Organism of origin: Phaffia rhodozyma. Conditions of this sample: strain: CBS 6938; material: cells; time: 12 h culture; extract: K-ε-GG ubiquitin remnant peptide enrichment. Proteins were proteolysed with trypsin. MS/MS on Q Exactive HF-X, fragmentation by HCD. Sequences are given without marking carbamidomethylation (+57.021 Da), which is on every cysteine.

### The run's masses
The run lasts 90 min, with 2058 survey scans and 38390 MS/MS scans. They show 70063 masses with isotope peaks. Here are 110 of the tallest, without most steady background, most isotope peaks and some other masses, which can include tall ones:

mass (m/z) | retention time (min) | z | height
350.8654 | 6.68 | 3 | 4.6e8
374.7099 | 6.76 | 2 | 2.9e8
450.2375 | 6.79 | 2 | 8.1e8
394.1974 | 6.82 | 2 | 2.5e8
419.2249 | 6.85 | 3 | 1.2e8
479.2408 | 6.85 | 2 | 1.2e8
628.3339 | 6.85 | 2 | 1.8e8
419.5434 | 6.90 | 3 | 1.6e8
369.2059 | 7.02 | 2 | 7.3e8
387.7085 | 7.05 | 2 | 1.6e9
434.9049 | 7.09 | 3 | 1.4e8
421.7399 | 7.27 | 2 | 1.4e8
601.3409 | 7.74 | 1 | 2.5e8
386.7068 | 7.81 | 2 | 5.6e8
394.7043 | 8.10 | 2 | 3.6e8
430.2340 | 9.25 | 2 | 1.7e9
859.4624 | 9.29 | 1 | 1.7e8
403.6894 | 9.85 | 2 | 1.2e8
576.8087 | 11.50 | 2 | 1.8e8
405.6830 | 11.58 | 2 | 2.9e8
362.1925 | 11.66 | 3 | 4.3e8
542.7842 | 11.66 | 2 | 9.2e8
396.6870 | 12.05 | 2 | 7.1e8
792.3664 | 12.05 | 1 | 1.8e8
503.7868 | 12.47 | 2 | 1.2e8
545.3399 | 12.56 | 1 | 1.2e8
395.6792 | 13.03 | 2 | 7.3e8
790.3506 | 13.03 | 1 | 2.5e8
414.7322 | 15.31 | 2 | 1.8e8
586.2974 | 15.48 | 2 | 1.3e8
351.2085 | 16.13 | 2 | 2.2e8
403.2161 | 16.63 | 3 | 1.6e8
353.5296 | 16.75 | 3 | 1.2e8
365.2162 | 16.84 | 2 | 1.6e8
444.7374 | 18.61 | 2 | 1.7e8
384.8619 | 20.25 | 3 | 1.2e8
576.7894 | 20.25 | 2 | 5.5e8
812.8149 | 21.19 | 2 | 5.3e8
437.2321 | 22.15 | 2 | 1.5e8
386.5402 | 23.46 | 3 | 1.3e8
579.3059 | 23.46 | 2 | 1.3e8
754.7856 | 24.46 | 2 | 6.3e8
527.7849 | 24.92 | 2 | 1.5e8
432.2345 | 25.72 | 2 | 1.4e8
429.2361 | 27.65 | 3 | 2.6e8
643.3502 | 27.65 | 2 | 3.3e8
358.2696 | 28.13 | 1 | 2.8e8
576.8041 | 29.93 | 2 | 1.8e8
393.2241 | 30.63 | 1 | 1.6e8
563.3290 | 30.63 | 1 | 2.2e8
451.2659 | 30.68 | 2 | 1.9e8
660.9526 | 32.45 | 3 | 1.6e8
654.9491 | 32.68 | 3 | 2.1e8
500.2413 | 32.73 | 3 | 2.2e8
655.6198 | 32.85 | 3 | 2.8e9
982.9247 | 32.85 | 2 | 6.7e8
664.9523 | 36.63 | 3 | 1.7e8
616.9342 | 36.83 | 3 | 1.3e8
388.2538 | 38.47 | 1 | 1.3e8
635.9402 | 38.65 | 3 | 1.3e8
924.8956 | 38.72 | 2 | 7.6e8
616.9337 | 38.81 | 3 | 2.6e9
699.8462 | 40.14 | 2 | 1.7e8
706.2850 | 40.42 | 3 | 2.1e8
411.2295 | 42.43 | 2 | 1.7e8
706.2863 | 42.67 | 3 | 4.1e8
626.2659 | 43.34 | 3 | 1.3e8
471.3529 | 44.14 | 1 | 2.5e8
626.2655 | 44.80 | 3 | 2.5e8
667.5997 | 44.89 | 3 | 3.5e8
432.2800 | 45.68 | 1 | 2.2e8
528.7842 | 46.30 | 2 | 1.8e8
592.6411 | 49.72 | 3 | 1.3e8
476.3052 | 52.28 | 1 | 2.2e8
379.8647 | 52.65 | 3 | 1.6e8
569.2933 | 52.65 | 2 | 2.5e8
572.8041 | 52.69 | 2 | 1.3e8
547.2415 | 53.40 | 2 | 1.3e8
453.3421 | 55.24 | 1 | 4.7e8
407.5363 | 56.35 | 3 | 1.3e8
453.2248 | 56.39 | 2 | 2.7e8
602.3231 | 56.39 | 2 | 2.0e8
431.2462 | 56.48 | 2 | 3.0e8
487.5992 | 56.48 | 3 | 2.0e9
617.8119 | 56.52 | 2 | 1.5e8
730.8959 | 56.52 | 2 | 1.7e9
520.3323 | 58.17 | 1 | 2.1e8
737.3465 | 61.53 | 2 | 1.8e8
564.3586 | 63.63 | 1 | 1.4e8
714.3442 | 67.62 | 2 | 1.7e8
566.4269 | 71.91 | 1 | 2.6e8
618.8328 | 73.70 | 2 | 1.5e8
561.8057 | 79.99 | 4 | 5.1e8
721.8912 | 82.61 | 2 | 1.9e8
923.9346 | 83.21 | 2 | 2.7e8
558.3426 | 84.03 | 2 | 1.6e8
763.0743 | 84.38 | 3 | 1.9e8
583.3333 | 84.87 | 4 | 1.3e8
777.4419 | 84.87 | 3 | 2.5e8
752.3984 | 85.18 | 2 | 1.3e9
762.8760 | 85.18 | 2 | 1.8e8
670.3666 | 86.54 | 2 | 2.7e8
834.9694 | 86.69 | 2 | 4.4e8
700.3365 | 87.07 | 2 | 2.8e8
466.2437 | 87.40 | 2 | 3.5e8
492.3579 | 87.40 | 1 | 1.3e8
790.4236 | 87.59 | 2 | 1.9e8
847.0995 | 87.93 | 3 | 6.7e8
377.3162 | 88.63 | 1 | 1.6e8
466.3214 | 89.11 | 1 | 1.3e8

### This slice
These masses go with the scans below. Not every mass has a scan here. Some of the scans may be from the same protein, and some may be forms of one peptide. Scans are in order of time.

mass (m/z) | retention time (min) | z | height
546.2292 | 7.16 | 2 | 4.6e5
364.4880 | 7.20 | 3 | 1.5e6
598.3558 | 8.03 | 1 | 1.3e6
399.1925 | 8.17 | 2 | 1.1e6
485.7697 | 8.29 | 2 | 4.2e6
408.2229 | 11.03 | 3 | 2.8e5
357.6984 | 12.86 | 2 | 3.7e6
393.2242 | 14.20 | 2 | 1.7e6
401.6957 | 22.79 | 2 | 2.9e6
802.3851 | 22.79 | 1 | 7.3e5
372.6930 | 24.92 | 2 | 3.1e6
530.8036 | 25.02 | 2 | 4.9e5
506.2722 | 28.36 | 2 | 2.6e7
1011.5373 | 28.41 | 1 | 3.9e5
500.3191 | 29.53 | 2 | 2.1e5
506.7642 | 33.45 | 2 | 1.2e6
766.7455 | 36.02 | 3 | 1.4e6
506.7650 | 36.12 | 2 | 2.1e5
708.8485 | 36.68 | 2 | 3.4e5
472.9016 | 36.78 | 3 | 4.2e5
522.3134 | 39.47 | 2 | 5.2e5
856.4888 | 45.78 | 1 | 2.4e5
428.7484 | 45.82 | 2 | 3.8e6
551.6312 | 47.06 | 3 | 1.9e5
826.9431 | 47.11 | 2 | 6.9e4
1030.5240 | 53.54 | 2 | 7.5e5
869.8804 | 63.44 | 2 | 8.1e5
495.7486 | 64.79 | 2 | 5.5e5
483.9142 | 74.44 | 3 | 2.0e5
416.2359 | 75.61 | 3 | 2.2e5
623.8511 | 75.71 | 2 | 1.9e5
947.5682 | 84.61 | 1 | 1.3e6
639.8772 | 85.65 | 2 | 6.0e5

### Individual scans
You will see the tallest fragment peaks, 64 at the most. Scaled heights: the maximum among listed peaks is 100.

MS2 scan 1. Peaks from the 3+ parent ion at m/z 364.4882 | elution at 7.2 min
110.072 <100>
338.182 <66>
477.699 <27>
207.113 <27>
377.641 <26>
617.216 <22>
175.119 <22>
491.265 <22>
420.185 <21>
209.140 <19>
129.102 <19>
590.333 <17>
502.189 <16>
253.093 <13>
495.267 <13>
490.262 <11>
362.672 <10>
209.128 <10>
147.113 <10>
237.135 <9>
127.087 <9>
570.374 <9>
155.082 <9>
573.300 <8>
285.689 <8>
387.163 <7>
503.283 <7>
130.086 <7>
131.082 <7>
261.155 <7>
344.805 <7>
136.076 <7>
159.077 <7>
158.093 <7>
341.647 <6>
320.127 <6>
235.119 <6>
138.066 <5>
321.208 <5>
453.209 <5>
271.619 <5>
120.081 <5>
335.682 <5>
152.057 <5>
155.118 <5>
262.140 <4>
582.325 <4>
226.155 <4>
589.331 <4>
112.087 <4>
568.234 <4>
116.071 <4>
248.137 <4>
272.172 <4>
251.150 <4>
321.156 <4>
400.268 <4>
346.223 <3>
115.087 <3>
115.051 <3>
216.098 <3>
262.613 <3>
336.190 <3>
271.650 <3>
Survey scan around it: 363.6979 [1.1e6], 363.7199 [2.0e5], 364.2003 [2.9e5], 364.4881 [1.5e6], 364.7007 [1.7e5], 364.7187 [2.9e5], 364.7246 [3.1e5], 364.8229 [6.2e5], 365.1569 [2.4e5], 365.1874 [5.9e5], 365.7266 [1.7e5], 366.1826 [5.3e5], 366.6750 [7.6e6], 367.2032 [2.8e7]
Ranking: {"HDDRDDYR": "99%"}
Fragment assignments:
- 175.119: y1
- 338.182: y2
- 453.209: y3
- 568.234: y4
- 362.672: y5^2
- 420.185: y6^2
- 477.699: y7^2
- 253.093: b2
- 262.613: b4^2
- 320.127: b5^2
- 377.641: b6^2
- 158.093: y1-NH3
- 321.156: y2-NH3
- 387.163: internal-DDR
- 502.189: internal-DDRD
- 110.072: immonium H
- 112.087: immonium R-NH3
- 136.076: immonium Y

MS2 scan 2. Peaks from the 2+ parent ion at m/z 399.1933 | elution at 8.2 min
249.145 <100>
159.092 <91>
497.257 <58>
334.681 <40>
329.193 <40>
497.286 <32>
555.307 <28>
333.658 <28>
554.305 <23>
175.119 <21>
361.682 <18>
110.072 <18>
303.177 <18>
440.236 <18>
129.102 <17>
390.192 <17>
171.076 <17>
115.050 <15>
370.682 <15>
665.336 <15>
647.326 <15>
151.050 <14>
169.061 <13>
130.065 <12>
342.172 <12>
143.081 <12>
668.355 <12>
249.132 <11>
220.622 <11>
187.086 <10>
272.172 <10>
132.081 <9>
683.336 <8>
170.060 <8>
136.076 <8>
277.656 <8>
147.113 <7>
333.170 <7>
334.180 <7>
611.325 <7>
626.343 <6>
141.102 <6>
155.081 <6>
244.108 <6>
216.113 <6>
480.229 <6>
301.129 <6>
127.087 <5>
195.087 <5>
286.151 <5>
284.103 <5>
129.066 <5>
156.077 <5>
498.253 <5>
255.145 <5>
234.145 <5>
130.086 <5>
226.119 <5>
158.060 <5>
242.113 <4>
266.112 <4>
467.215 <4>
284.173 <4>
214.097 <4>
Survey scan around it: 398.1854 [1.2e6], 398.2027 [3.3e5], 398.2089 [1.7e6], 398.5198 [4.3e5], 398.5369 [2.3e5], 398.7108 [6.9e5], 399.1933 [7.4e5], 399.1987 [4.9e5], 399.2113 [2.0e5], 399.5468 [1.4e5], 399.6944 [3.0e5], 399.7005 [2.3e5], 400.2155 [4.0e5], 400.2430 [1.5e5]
Ranking: {"GGWGHQR": "99%"}
Fragment assignments:
- 175.119: y1
- 303.177: y2
- 440.236: y3
- 497.257: y4
- 249.132: y4^2
- 683.336: y5
- 342.172: y5^2
- 370.682: y6^2
- 115.050: b2
- 301.129: b3
- 286.151: y2-NH3
- 480.229: y4-NH3
- 333.658: y5-NH3^2
- 390.192: precursor-H2O^2
- 110.072: immonium H
- 159.092: immonium W

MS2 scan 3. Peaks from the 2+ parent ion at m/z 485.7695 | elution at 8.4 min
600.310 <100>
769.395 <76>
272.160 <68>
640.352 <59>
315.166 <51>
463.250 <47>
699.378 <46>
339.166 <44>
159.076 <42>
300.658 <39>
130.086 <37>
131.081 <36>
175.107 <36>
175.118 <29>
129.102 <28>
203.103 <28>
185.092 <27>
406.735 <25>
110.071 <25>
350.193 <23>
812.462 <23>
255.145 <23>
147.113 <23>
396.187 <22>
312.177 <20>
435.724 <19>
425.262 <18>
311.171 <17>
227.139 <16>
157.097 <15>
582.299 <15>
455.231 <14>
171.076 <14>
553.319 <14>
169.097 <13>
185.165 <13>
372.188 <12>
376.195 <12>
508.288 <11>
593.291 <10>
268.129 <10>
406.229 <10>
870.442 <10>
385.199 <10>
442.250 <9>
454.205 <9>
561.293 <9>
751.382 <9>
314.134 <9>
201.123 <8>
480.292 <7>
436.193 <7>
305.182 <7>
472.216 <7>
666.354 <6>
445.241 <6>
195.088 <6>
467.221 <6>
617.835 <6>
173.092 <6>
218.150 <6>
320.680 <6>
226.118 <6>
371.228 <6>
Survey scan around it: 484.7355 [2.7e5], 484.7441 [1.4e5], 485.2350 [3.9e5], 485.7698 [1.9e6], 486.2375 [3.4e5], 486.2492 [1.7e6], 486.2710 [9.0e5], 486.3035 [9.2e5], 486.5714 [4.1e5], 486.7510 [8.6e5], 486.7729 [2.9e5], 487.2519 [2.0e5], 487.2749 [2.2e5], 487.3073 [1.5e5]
Ranking: {"SALVHGTSAK": "99%"}
Fragment assignments:
- 147.113: y1
- 218.150: y2
- 305.182: y3
- 406.229: y4
- 463.250: y5
- 600.310: y6
- 300.658: y6^2
- 699.378: y7
- 350.193: y7^2
- 812.462: y8
- 406.735: y8^2
- 442.250: y9^2
- 159.076: b2
- 272.160: b3
- 371.228: b4
- 508.288: b5
- 666.354: b7
- 129.102: y1-H2O
- 130.086: y1-NH3
- 201.123: y2-NH3
- 445.241: y5-H2O
- 582.299: y6-H2O
- 131.081: a2
- 480.292: a5
- 195.088: internal-HG
- 110.071: immonium H
Apparently also in the isolation window: TTESQLHR [z=2] - y1 175.118, b2 203.103, y2 312.177, y3 425.262, y4 553.319, y5 640.352, y6 769.395, y7 870.442

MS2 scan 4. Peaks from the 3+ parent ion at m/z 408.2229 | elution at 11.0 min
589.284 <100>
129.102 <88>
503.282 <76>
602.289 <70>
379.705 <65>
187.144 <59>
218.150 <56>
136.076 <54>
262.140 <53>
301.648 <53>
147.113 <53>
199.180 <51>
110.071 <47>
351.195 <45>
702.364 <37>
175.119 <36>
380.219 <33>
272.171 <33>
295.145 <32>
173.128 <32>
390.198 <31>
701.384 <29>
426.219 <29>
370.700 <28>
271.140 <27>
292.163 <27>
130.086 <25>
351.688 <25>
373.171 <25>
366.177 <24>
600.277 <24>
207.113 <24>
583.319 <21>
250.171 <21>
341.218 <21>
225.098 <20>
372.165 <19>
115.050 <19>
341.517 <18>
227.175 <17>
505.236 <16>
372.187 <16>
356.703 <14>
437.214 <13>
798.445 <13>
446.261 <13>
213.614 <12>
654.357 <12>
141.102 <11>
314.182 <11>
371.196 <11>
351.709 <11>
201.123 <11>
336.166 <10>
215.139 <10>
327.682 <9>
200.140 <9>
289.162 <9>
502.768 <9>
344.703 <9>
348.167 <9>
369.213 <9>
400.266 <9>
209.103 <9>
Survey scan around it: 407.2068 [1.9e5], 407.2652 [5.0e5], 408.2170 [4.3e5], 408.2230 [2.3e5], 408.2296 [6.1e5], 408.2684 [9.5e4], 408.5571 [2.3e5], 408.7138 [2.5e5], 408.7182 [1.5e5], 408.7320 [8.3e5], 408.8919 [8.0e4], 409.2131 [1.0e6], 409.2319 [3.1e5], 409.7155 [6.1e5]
Ranking: {"TVHSPSDVKPR": "99%"}
Fragment assignments:
- 175.119: y1
- 272.171: y2
- 400.266: y3
- 250.171: y4^2
- 798.445: y7
- 341.517: y9^3
- 201.123: b2
- 502.768: y9-H2O^2
- 173.128: a2
- 110.071: immonium H

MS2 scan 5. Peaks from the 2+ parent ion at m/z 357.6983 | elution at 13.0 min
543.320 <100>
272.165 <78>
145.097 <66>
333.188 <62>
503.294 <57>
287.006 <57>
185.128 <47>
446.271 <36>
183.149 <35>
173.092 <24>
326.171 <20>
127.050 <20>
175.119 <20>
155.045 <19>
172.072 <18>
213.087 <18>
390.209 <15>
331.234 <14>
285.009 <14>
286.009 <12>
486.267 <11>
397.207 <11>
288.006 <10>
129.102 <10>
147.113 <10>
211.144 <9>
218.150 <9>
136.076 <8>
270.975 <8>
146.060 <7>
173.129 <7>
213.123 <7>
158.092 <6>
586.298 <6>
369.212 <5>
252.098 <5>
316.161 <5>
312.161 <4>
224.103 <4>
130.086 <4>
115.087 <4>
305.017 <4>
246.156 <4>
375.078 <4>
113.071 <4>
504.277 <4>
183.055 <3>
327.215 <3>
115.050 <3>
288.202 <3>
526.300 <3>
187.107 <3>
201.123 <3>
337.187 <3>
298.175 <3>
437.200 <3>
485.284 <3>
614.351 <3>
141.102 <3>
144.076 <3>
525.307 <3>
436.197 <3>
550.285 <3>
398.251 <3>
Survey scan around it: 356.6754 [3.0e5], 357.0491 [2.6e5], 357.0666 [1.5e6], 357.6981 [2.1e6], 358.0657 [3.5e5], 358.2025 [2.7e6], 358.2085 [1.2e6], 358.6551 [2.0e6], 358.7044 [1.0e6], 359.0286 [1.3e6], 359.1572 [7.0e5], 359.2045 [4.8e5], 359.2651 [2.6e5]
Ranking: {"GNPISAR": "90%"}
Fragment assignments:
- 175.119: y1
- 246.156: y2
- 333.188: y3
- 446.271: y4
- 543.320: y5
- 272.165: y5^2
- 172.072: b2
- 158.092: y1-NH3
- 316.161: y3-NH3
- 526.300: y5-NH3
- 155.045: b2-NH3
- 252.098: b3-NH3
- 144.076: a2
- 298.175: internal-PIS
- 369.212: internal-PISA

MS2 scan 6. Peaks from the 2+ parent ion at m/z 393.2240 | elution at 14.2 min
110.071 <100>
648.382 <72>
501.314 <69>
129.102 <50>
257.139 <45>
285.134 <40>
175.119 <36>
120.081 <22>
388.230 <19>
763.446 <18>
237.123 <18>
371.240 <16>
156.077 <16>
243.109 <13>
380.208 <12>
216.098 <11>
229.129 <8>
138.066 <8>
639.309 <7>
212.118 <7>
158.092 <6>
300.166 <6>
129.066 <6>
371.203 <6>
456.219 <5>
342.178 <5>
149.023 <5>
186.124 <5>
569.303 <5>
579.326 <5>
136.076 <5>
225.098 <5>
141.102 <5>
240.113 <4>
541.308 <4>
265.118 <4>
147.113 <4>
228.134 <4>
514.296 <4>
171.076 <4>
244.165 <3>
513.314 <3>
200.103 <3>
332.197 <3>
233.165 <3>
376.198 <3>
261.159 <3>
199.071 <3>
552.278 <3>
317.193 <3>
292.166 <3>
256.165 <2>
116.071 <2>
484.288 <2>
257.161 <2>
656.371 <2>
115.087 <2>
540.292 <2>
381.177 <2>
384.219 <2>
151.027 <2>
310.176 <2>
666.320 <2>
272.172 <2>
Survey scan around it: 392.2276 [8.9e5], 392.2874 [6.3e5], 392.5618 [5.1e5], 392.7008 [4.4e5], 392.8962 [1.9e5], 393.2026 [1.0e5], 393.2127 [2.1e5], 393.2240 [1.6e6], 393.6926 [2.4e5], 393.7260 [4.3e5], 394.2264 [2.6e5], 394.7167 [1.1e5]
Ranking: {"HFIAAAR": "99%"}
Fragment assignments:
- 175.119: y1
- 317.193: y3
- 388.230: y4
- 501.314: y5
- 648.382: y6
- 285.134: b2
- 540.292: b5
- 158.092: y1-NH3
- 229.129: y2-NH3
- 300.166: y3-NH3
- 371.203: y4-NH3
- 484.288: y5-NH3
- 380.208: b3-H2O
- 257.139: a2
- 384.219: precursor-H2O^2
- 233.165: internal-FI-CO
- 256.165: internal-IAA
- 261.159: internal-FI
- 332.197: internal-FIA
- 110.071: immonium H
- 120.081: immonium F

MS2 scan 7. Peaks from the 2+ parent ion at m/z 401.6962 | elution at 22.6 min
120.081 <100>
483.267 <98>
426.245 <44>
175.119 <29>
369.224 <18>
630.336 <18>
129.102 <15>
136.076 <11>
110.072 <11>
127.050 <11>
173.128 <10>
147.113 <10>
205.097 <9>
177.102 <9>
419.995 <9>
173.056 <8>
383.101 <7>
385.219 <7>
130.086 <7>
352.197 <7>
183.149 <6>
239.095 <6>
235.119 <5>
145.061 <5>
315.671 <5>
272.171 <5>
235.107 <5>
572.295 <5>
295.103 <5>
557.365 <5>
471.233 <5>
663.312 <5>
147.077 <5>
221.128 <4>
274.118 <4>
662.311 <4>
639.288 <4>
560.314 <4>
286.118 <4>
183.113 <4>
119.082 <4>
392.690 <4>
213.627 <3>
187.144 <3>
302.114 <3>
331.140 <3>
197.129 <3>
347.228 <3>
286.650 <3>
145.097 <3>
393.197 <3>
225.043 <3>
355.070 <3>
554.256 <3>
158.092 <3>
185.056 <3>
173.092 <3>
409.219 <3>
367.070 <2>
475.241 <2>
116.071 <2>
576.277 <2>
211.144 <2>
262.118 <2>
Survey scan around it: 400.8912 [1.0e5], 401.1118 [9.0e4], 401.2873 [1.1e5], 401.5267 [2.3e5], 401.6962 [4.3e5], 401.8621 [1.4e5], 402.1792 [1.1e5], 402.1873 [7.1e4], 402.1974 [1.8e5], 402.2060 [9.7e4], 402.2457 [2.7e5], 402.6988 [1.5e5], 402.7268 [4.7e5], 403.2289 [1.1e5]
Ranking: {"GDFGGPPR": "99%"}
Fragment assignments:
- 175.119: y1
- 272.171: y2
- 369.224: y3
- 426.245: y4
- 213.627: y4^2
- 483.267: y5
- 630.336: y6
- 315.671: y6^2
- 173.056: b2
- 158.092: y1-NH3
- 352.197: y3-NH3
- 409.219: y4-NH3
- 302.114: b3-H2O
- 145.061: a2
- 392.690: precursor-H2O^2
- 177.102: internal-FG-CO
- 205.097: internal-FG
- 262.118: internal-FGG
- 120.081: immonium F

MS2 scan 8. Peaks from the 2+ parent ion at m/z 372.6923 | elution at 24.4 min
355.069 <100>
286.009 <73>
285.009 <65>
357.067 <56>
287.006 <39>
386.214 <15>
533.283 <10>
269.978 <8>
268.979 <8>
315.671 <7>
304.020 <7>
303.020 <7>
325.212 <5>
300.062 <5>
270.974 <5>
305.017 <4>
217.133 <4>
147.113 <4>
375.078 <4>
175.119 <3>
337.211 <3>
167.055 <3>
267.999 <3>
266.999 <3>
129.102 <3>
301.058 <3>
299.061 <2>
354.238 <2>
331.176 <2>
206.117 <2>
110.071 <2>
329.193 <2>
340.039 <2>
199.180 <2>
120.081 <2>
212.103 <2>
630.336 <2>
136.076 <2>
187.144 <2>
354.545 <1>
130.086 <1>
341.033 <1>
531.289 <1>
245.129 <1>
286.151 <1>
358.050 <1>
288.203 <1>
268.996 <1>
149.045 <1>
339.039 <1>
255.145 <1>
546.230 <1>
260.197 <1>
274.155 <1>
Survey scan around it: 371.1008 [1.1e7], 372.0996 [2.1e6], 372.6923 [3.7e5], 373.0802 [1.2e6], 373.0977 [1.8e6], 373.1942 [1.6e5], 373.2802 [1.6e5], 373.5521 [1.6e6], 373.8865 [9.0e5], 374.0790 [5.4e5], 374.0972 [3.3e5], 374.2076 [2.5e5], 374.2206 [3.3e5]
Ranking: {"GGPFGGPR": "90%"}
Fragment assignments:
- 175.119: y1
- 329.193: y3
- 386.214: y4
- 533.283: y5
- 630.336: y6
- 315.671: y6^2
- 212.103: b3
- 255.145: y2-NH3
- 120.081: immonium F

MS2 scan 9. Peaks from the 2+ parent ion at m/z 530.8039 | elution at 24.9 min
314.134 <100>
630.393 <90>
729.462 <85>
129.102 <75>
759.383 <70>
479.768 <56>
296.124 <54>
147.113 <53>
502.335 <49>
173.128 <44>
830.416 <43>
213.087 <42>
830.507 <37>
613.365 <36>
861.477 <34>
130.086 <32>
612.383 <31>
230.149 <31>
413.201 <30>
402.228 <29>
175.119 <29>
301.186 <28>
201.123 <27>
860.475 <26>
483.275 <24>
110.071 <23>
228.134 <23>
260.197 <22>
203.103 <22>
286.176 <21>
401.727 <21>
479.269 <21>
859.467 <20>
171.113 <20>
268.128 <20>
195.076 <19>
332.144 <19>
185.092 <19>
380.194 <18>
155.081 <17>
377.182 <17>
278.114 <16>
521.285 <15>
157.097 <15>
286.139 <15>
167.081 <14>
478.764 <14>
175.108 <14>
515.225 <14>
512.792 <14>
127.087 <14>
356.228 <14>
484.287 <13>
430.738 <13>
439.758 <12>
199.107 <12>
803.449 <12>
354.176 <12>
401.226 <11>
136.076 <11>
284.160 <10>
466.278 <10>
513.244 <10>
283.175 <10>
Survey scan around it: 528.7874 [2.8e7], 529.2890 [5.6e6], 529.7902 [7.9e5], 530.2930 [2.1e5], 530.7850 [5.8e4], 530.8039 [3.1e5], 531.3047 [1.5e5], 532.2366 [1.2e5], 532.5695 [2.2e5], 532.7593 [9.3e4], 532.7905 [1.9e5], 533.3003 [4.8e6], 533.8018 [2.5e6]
Ranking: {"(ac)-STTVQK(gg)IK": "99%"}
Fragment assignments:
- 147.113: y1
- 260.197: y2
- 502.335: y3
- 630.393: y4
- 729.462: y5
- 830.507: y6
- 466.278: y7^2
- 332.144: b3
- 129.102: y1-H2O
- 130.086: y1-NH3
- 612.383: y4-H2O
- 613.365: y4-NH3
- 213.087: b2-H2O
- 314.134: b3-H2O
- 413.201: b4-H2O
- 203.103: a2
- 484.287: internal-QK(gg)I

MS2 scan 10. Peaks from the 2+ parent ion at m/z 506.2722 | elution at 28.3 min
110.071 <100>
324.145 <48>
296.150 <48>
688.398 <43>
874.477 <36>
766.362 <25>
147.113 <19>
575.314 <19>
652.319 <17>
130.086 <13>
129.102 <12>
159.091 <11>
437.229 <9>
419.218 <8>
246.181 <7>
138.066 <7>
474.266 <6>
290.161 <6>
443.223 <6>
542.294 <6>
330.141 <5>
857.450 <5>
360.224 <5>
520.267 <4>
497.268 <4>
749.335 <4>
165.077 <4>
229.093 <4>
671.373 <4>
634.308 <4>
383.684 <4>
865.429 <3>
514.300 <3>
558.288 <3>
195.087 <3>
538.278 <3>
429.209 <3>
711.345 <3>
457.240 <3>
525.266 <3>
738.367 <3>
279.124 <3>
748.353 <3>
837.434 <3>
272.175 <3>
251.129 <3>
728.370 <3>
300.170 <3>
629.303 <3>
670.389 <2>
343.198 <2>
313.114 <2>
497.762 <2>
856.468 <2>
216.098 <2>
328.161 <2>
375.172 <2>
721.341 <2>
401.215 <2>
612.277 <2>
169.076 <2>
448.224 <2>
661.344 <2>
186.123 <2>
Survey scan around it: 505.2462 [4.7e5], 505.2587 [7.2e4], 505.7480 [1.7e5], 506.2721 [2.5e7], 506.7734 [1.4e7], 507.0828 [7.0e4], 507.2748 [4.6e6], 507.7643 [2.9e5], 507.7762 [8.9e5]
Ranking: {"HWLTNNVK": "99%"}
Fragment assignments:
- 147.113: y1
- 246.181: y2
- 360.224: y3
- 474.266: y4
- 575.314: y5
- 688.398: y6
- 874.477: y7
- 324.145: b2
- 437.229: b3
- 538.278: b4
- 652.319: b5
- 766.362: b6
- 383.684: b6^2
- 865.429: b7
- 129.102: y1-H2O
- 130.086: y1-NH3
- 343.198: y3-NH3
- 457.240: y4-NH3
- 558.288: y5-NH3
- 670.389: y6-H2O
- 671.373: y6-NH3
- 856.468: y7-H2O
- 857.450: y7-NH3
- 419.218: b3-H2O
- 520.267: b4-H2O
- 634.308: b5-H2O
- 748.353: b6-H2O
- 749.335: b6-NH3
- 375.172: b6-NH3^2
- 296.150: a2
- 738.367: a6
- 837.434: a7
- 497.268: precursor-H2O^2
- 497.762: precursor-NH3^2
- 216.098: internal-TN
- 229.093: internal-NN
- 272.175: internal-WL-CO
- 300.170: internal-WL
- 328.161: internal-NNV
- 330.141: internal-TNN
- 401.215: internal-WLT
- 429.209: internal-TNNV
- 443.223: internal-LTNN
- 110.071: immonium H
- 159.091: immonium W

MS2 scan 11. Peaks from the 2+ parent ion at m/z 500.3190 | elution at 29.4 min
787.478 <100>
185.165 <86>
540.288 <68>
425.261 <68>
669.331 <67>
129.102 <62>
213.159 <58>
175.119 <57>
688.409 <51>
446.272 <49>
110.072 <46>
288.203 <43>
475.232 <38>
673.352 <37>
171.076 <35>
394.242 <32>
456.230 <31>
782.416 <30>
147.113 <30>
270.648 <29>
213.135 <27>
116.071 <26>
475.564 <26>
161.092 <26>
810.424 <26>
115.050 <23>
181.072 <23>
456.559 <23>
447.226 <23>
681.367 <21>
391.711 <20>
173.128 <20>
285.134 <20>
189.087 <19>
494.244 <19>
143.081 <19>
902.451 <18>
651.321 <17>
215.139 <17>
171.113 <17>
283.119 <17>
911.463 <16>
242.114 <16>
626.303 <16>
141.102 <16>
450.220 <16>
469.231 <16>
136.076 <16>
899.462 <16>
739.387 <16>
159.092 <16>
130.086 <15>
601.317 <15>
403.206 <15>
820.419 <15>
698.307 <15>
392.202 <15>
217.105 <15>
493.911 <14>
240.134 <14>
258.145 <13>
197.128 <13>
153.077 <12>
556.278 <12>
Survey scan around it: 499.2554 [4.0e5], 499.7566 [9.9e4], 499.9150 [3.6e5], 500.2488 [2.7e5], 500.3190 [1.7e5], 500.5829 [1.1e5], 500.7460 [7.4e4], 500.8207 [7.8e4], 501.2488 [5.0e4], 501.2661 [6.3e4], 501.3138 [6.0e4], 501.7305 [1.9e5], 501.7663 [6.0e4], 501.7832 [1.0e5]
Ranking: {"VIVK(gg)GLTR": "65%"}
Fragment assignments:
- 175.119: y1
- 446.272: y4
- 688.409: y5
- 787.478: y6
- 394.242: y6^2
- 213.159: b2
- 185.165: a2

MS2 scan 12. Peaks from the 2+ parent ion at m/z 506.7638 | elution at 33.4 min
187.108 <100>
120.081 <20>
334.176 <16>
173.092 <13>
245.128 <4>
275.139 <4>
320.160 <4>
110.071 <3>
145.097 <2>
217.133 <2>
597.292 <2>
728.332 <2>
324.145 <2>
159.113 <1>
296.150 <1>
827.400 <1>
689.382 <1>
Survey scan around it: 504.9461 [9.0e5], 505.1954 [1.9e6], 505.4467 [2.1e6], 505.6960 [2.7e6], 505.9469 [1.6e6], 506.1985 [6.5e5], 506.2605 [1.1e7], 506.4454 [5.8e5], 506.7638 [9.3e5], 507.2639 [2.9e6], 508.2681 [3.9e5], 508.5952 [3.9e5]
Ranking: unassigned

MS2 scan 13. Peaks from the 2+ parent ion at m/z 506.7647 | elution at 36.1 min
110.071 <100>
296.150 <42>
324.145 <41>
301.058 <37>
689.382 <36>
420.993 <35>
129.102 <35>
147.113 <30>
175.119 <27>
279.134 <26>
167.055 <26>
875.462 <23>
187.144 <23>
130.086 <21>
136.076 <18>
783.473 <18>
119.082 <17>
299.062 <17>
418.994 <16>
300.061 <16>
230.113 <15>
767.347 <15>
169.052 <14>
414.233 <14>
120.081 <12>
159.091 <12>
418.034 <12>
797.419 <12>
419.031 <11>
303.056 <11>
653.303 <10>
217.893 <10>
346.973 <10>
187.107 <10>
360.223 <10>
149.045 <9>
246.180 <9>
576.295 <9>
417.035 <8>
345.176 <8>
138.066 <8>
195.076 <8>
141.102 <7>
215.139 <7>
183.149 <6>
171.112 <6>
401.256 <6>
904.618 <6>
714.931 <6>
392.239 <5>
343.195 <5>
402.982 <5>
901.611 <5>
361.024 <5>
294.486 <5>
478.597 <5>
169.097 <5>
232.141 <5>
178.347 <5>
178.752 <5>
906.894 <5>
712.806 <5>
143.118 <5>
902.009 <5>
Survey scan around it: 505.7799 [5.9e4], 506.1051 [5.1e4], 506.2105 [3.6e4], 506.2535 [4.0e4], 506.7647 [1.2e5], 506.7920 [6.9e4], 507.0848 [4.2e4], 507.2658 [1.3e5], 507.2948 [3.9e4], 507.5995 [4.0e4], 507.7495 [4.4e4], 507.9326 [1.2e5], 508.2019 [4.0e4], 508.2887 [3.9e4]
Against scan 10, the neutral mass is about 0.99 Da heavier. Shared peaks include scan 10's b2, y1, y2 and y3. Shifted by that mass: scan 10's b5 to 653.303, b6 to 767.347, y5 to 576.295, y6 to 689.382, y7 to 875.462.
Ranking: {"HWLTN(deam)NVK": "98%"}
Fragment assignments:
- 147.113: y1
- 246.180: y2
- 360.223: y3
- 576.295: y5
- 689.382: y6
- 875.462: y7
- 324.145: b2
- 653.303: b5
- 767.347: b6
- 129.102: y1-H2O
- 130.086: y1-NH3
- 343.195: y3-NH3
- 296.150: a2
- 110.071: immonium H
- 159.091: immonium W

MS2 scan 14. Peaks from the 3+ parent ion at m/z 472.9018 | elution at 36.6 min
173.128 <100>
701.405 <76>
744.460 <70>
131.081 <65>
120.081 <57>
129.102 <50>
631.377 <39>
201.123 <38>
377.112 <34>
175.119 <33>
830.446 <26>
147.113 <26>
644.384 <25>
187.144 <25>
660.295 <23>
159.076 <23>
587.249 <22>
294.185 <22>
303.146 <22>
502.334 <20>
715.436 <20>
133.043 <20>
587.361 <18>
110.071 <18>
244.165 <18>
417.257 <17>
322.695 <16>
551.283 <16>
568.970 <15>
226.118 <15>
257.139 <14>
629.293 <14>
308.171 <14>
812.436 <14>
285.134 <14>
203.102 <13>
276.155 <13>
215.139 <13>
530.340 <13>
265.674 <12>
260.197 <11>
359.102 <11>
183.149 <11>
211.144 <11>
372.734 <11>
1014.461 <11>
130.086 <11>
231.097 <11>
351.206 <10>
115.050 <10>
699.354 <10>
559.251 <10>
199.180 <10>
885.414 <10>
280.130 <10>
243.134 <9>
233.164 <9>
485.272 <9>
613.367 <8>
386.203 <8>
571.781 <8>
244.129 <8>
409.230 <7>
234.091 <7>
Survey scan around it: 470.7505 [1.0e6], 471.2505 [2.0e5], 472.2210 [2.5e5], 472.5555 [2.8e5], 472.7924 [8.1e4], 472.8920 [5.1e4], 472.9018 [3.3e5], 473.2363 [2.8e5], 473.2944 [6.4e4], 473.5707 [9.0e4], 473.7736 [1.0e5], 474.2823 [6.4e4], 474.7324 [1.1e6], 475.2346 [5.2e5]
Ranking: {"CTDPLEGGGLK(gg)R": "99%"}
Fragment assignments:
- 175.119: y1
- 417.257: y2
- 530.340: y3
- 265.674: y3^2
- 587.361: y4
- 294.185: y4^2
- 644.384: y5
- 322.695: y5^2
- 701.405: y6
- 351.206: y6^2
- 830.446: y7
- 377.112: b3
- 587.249: b5
- 812.436: y7-H2O
- 359.102: b3-H2O
- 133.043: a1
- 234.091: a2
- 559.251: a5

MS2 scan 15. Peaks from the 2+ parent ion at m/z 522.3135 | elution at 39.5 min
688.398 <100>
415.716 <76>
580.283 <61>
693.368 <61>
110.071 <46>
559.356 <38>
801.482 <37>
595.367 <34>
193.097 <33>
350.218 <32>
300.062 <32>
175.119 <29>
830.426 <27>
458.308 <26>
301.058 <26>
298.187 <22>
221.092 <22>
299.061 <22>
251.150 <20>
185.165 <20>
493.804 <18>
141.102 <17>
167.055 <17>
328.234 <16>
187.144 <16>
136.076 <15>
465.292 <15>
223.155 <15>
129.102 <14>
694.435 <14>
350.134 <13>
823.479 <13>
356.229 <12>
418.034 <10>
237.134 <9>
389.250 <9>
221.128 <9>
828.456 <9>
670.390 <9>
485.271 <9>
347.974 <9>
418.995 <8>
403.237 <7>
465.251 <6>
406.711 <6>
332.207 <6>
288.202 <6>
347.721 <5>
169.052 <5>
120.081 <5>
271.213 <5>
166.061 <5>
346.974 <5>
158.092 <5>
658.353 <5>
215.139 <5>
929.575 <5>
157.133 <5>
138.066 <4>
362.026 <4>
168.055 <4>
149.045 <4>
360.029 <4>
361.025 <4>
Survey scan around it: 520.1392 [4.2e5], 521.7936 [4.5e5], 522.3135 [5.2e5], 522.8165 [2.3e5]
Ranking: {"K(gg)LEGLTIR": "99%"}
Fragment assignments:
- 175.119: y1
- 288.202: y2
- 389.250: y3
- 559.356: y5
- 688.398: y6
- 801.482: y7
- 356.229: b2
- 485.271: b3
- 158.092: y1-NH3
- 670.390: y6-H2O
- 328.234: a2
Apparently also in the isolation window: GYEVHGIIR [z=2] - b2 221.092, b3 350.134, y4 458.308, y5 595.367, y6 694.435, y7 823.479

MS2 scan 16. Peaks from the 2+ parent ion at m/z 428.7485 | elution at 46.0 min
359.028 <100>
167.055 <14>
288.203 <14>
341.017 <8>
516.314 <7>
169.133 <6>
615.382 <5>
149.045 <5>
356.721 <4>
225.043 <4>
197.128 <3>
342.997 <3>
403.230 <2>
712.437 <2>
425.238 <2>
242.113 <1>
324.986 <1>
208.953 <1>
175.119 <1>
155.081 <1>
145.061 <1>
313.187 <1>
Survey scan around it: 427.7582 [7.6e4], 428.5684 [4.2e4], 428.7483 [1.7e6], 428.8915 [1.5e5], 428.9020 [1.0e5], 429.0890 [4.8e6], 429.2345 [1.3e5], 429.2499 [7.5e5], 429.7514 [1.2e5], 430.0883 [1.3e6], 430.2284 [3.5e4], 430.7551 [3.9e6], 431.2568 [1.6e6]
Ranking: {"SGPVIDIR": "99%"}
Fragment assignments:
- 175.119: y1
- 288.203: y2
- 403.230: y3
- 516.314: y4
- 615.382: y5
- 712.437: y6
- 356.721: y6^2
- 145.061: b2
- 242.113: b3
- 425.238: internal-PVID

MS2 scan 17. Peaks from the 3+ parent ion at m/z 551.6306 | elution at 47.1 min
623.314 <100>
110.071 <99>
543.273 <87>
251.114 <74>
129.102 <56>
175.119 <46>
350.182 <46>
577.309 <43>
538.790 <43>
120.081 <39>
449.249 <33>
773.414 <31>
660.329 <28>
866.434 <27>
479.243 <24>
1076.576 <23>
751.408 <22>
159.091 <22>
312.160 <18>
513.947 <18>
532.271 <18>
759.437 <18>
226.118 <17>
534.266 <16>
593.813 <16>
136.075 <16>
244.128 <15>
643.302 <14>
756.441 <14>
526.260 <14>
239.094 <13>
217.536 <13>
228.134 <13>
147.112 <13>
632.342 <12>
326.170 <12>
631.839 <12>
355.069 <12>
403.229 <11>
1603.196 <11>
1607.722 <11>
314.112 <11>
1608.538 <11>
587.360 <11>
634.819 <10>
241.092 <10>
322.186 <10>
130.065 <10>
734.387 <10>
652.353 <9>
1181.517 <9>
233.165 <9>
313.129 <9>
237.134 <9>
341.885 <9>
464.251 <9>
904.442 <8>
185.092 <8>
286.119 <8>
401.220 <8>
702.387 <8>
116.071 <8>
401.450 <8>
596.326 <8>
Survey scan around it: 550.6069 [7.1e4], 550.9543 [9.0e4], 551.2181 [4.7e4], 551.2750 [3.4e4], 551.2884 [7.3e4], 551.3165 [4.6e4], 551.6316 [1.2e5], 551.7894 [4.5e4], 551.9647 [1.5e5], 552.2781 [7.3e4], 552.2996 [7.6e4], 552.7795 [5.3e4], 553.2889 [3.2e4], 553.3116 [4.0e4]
Ranking: {"(ac)-AHVVQPLDKPSTYR": "99%"}
Fragment assignments:
- 175.119: y1
- 526.260: y4
- 623.314: y5
- 312.160: y5^2
- 751.408: y6
- 866.434: y7
- 1076.576: y9
- 538.790: y9^2
- 652.353: y11^2
- 513.947: y13^3
- 251.114: b2
- 350.182: b3
- 449.249: b4
- 577.309: b5
- 734.387: y6-NH3
- 593.813: y10-H2O^2
- 322.186: a3
- 185.092: internal-PS
- 226.118: internal-QP
- 228.134: internal-VQ
- 237.134: internal-HV
- 244.128: internal-DK
- 326.170: internal-PLD
- 110.071: immonium H
- 136.075: immonium Y

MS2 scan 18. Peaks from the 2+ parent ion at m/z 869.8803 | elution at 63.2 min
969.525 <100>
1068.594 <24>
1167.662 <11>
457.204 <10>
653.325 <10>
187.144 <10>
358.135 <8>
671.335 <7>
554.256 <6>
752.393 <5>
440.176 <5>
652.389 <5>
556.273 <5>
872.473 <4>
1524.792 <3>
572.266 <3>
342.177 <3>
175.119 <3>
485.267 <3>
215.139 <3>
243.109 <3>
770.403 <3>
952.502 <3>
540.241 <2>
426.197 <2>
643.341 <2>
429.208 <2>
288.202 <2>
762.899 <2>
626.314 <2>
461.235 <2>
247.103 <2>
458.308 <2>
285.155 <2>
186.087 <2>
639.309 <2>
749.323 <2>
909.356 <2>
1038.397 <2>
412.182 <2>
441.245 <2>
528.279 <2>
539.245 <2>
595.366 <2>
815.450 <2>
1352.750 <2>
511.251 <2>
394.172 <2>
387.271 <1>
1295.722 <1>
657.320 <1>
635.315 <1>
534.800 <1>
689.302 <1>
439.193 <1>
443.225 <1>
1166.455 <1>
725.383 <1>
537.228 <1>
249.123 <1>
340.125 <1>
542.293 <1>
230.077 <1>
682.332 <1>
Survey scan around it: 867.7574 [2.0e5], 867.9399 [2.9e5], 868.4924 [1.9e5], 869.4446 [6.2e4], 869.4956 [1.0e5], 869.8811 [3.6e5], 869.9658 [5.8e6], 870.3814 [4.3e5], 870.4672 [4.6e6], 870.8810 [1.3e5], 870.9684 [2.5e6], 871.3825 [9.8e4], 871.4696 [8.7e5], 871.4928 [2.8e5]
Ranking: {"TFNPLQECPTDTCR": "90%"}
Fragment assignments:
- 175.119: y1
- 749.323: y6
- 909.356: y7
- 1038.397: y8
- 1166.455: y9
- 249.123: b2
- 556.273: b5-NH3

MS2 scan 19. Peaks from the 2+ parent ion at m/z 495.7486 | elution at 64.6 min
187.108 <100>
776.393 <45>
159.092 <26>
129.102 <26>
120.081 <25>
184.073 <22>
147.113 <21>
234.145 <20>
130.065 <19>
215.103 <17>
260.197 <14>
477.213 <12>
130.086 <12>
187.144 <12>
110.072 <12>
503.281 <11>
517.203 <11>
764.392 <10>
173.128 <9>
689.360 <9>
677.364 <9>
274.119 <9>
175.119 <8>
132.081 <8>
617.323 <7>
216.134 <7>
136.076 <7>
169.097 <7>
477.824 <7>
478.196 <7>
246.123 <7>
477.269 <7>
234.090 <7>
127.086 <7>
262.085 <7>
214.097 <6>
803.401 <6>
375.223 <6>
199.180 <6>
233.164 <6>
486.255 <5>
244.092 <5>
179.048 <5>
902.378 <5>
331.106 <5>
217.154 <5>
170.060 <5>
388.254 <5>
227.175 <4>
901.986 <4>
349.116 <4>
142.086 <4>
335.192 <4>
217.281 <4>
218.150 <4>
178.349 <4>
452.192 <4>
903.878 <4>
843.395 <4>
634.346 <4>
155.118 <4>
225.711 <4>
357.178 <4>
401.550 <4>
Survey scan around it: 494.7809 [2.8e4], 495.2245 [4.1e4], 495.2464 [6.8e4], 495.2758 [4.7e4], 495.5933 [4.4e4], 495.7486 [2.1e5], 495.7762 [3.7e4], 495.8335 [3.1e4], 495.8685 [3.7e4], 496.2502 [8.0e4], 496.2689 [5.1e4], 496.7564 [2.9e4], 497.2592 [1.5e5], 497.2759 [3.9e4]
Ranking: {"DVSWQDLK": "99%"}
Fragment assignments:
- 147.113: y1
- 260.197: y2
- 375.223: y3
- 503.281: y4
- 689.360: y5
- 776.393: y6
- 215.103: b2
- 129.102: y1-H2O
- 130.086: y1-NH3
- 486.255: y4-NH3
- 187.108: a2
- 357.178: internal-QDL
- 517.203: internal-SWQD
- 159.092: immonium W

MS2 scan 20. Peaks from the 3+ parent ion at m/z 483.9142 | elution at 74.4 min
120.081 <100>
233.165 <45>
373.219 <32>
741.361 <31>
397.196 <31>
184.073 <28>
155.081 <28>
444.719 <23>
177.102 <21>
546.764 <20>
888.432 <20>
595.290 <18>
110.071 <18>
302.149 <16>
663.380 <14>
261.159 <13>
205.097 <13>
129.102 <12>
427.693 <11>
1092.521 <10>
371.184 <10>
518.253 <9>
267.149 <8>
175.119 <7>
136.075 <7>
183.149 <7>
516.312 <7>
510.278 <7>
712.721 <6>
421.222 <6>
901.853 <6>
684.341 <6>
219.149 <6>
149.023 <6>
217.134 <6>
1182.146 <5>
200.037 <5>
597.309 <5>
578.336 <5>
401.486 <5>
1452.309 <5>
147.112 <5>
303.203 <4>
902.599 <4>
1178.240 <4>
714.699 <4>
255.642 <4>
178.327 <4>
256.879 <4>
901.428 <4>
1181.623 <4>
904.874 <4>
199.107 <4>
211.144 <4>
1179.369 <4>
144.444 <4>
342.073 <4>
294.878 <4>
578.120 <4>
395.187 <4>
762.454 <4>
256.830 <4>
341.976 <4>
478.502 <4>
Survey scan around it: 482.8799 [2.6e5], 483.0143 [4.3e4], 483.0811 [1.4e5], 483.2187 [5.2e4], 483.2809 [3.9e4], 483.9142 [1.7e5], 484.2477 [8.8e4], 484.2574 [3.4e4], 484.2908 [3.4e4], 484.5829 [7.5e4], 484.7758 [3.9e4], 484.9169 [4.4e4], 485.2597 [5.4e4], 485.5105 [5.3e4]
Ranking: {"FLPGFFGSSHPTR": "99%"}
Fragment assignments:
- 175.119: y1
- 373.219: y3
- 510.278: y4
- 255.642: y4^2
- 597.309: y5
- 684.341: y6
- 741.361: y7
- 371.184: y7^2
- 888.432: y8
- 444.719: y8^2
- 518.253: y9^2
- 1092.521: y10
- 546.764: y10^2
- 595.290: y11^2
- 397.196: y11^3
- 261.159: b2
- 233.165: a2
- 155.081: internal-PG
- 183.149: internal-LP-CO
- 199.107: internal-PT
- 211.144: internal-LP
- 302.149: internal-PGF
- 110.071: immonium H
- 120.081: immonium F
Apparently also in the isolation window: GFVFVNVGK [z=2] - y1 147.112, b2 205.097, y3 303.203, y5 516.312, y6 663.380, y7 762.454

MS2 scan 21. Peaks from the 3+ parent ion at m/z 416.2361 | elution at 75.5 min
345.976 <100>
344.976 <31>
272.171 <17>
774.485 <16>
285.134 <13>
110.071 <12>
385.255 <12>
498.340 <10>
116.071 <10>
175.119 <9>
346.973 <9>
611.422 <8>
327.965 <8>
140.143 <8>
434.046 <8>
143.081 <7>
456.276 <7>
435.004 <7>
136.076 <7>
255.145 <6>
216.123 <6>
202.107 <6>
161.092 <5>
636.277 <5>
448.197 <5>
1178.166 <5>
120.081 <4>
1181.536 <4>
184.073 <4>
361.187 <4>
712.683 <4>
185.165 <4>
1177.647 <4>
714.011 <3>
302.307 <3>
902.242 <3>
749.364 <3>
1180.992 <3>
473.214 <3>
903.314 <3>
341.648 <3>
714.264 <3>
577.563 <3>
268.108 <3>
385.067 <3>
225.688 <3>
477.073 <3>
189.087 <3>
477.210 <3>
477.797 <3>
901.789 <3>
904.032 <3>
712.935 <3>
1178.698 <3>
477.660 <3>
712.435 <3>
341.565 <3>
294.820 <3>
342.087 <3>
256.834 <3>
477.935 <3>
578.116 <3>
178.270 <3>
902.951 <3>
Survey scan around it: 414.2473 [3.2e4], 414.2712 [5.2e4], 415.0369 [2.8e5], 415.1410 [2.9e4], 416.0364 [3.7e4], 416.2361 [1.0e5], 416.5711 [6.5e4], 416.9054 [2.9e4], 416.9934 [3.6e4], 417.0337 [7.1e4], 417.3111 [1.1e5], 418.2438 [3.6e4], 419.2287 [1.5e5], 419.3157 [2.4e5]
Ranking: {"STFHYLILPR": "99%"}
Fragment assignments:
- 175.119: y1
- 272.171: y2
- 385.255: y3
- 498.340: y4
- 611.422: y5
- 774.485: y6
- 456.276: y7^2
- 189.087: b2
- 473.214: b4
- 636.277: b5
- 749.364: b6
- 255.145: y2-NH3
- 161.092: a2
- 448.197: internal-FHY
- 110.071: immonium H
- 120.081: immonium F
- 136.076: immonium Y

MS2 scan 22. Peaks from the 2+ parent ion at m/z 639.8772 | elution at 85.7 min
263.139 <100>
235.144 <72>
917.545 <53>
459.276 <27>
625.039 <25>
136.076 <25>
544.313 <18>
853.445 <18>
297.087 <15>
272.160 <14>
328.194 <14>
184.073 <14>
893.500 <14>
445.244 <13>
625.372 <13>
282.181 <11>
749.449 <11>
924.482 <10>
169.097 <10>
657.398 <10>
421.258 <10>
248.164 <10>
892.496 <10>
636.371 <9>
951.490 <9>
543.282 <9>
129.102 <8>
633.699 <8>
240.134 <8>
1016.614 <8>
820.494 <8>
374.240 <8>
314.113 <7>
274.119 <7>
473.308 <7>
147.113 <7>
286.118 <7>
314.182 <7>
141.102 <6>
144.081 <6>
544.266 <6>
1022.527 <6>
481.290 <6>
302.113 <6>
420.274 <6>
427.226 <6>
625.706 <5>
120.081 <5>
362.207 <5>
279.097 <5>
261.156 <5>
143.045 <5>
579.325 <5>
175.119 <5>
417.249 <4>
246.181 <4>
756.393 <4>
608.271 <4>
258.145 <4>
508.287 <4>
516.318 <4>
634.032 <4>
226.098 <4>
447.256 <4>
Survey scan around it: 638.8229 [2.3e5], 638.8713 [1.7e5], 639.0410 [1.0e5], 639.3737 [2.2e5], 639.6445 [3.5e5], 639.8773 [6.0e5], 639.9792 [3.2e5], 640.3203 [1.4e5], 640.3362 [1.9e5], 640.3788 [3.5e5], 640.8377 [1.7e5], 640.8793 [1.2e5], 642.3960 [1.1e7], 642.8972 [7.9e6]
Ranking: {"VYVPALYVLNK": "99%"}
Fragment assignments:
- 147.113: y1
- 261.156: y2
- 374.240: y3
- 473.308: y4
- 636.371: y5
- 749.449: y6
- 820.494: y7
- 917.545: y8
- 459.276: y8^2
- 1016.614: y9
- 263.139: b2
- 362.207: b3
- 129.102: y1-H2O
- 625.372: b6-H2O
- 235.144: a2
- 141.102: internal-PA-CO
- 169.097: internal-PA
- 282.181: internal-PAL
- 445.244: internal-PALY
- 544.313: internal-PALYV
- 657.398: internal-PALYVL
- 136.076: immonium Y

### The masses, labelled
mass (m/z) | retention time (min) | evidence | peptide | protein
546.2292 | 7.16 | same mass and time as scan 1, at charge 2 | HDDRDDYR | Alternative splicing factor SRp55/B52/SRp75 (RRM superfamily) (A0A0F7SQE2)
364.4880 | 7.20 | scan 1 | HDDRDDYR | Alternative splicing factor SRp55/B52/SRp75 (RRM superfamily) (A0A0F7SQE2)
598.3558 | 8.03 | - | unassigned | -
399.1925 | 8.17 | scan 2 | GGWGHQR | Nuclear cap-binding protein subunit 2 (A0A0F7SR16)
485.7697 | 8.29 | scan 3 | SALVHGTSAK | Developmentally regulated gtp binding protein 1 (A0A0F7SJL1)
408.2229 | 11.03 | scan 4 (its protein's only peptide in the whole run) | TVHSPSDVKPR | Kinase-like protein (A0A0F7SPP0) (rests on one peptide)
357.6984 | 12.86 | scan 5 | GNPISAR | Alternative splicing factor SRp55/B52/SRp75 (RRM superfamily) (A0A0F7SQE2)
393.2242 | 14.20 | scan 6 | HFIAAAR | MCM7
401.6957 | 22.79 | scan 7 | GDFGGPPR | Alternative splicing factor SRp55/B52/SRp75 (RRM superfamily) (A0A0F7SQE2)
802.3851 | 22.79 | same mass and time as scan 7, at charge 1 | GDFGGPPR | Alternative splicing factor SRp55/B52/SRp75 (RRM superfamily) (A0A0F7SQE2)
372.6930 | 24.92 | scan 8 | GGPFGGPR | Alternative splicing factor SRp55/B52/SRp75 (RRM superfamily) (A0A0F7SQE2)
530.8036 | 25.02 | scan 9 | (ac)-STTVQK(gg)IK | Developmentally regulated gtp binding protein 1 (A0A0F7SJL1)
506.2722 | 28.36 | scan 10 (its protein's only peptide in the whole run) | HWLTNNVK | Phosphatidylethanolamine binding protein (A0A0F7SW41) (rests on one peptide)
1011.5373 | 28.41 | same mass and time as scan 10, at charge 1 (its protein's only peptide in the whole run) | HWLTNNVK | Phosphatidylethanolamine binding protein (A0A0F7SW41) (rests on one peptide)
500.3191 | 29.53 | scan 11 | VIVK(gg)GLTR (uncertain) | Alternative splicing factor SRp55/B52/SRp75 (RRM superfamily) (A0A0F7SQE2), if the peptide is right
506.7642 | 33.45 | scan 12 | unassigned | -
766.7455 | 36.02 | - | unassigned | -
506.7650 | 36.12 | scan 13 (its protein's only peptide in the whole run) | HWLTN(deam)NVK | Phosphatidylethanolamine binding protein (A0A0F7SW41) (rests on one peptide)
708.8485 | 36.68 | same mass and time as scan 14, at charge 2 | CTDPLEGGGLK(gg)R | Nuclear cap-binding protein subunit 2 (A0A0F7SR16)
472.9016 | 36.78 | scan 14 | CTDPLEGGGLK(gg)R | Nuclear cap-binding protein subunit 2 (A0A0F7SR16)
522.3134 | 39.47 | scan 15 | K(gg)LEGLTIR | Alternative splicing factor SRp55/B52/SRp75 (RRM superfamily) (A0A0F7SQE2)
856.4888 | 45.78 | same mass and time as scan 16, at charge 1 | SGPVIDIR | Alternative splicing factor SRp55/B52/SRp75 (RRM superfamily) (A0A0F7SQE2)
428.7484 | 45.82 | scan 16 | SGPVIDIR | Alternative splicing factor SRp55/B52/SRp75 (RRM superfamily) (A0A0F7SQE2)
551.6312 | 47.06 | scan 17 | (ac)-AHVVQPLDKPSTYR | Nuclear cap-binding protein subunit 2 (A0A0F7SR16)
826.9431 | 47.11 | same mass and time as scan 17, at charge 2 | (ac)-AHVVQPLDKPSTYR | Nuclear cap-binding protein subunit 2 (A0A0F7SR16)
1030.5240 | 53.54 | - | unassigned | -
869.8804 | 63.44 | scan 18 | TFNPLQECPTDTCR | MCM7
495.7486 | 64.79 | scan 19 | DVSWQDLK | Alternative splicing factor SRp55/B52/SRp75 (RRM superfamily) (A0A0F7SQE2)
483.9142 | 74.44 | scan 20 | FLPGFFGSSHPTR | Amino acid transporters (A0A0F7SNG1)
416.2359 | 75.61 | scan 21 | STFHYLILPR | Amino acid transporters (A0A0F7SNG1)
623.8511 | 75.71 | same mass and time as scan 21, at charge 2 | STFHYLILPR | Amino acid transporters (A0A0F7SNG1)
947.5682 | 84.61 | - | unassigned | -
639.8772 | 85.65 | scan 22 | VYVPALYVLNK | Developmentally regulated gtp binding protein 1 (A0A0F7SJL1)

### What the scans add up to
- Scans 1, 5, 7, 8, 15, 16 and 19: 7 peptides of Alternative splicing factor SRp55/B52/SRp75 (RRM superfamily) (A0A0F7SQE2, Phaffia rhodozyma). These scans cover residues 27-34, 83-98, 116-123, 161-175 and 208-215 of its 344 residues. Scan 11 may belong here too.
- Scans 2, 14 and 17: 3 peptides of Nuclear cap-binding protein subunit 2 (A0A0F7SR16, Phaffia rhodozyma). These scans cover residues 2-15, 57-68 and 147-153 of its 224 residues.
- Scans 3, 9 and 22: 3 peptides of Developmentally regulated gtp binding protein 1 (A0A0F7SJL1, Phaffia rhodozyma). These scans cover residues 2-9, 240-250 and 336-345 of its 369 residues.
- Scans 6 and 18: 2 peptides of DNA replication licensing factor MCM7 (MCM7, A0A0F7SJ41, Phaffia rhodozyma). These scans cover residues 249-262 and 612-618 of its 811 residues.
- Scans 20 and 21: 2 peptides of Amino acid transporters (A0A0F7SNG1, Phaffia rhodozyma). These scans cover residues 42-51 and 598-610 of its 770 residues.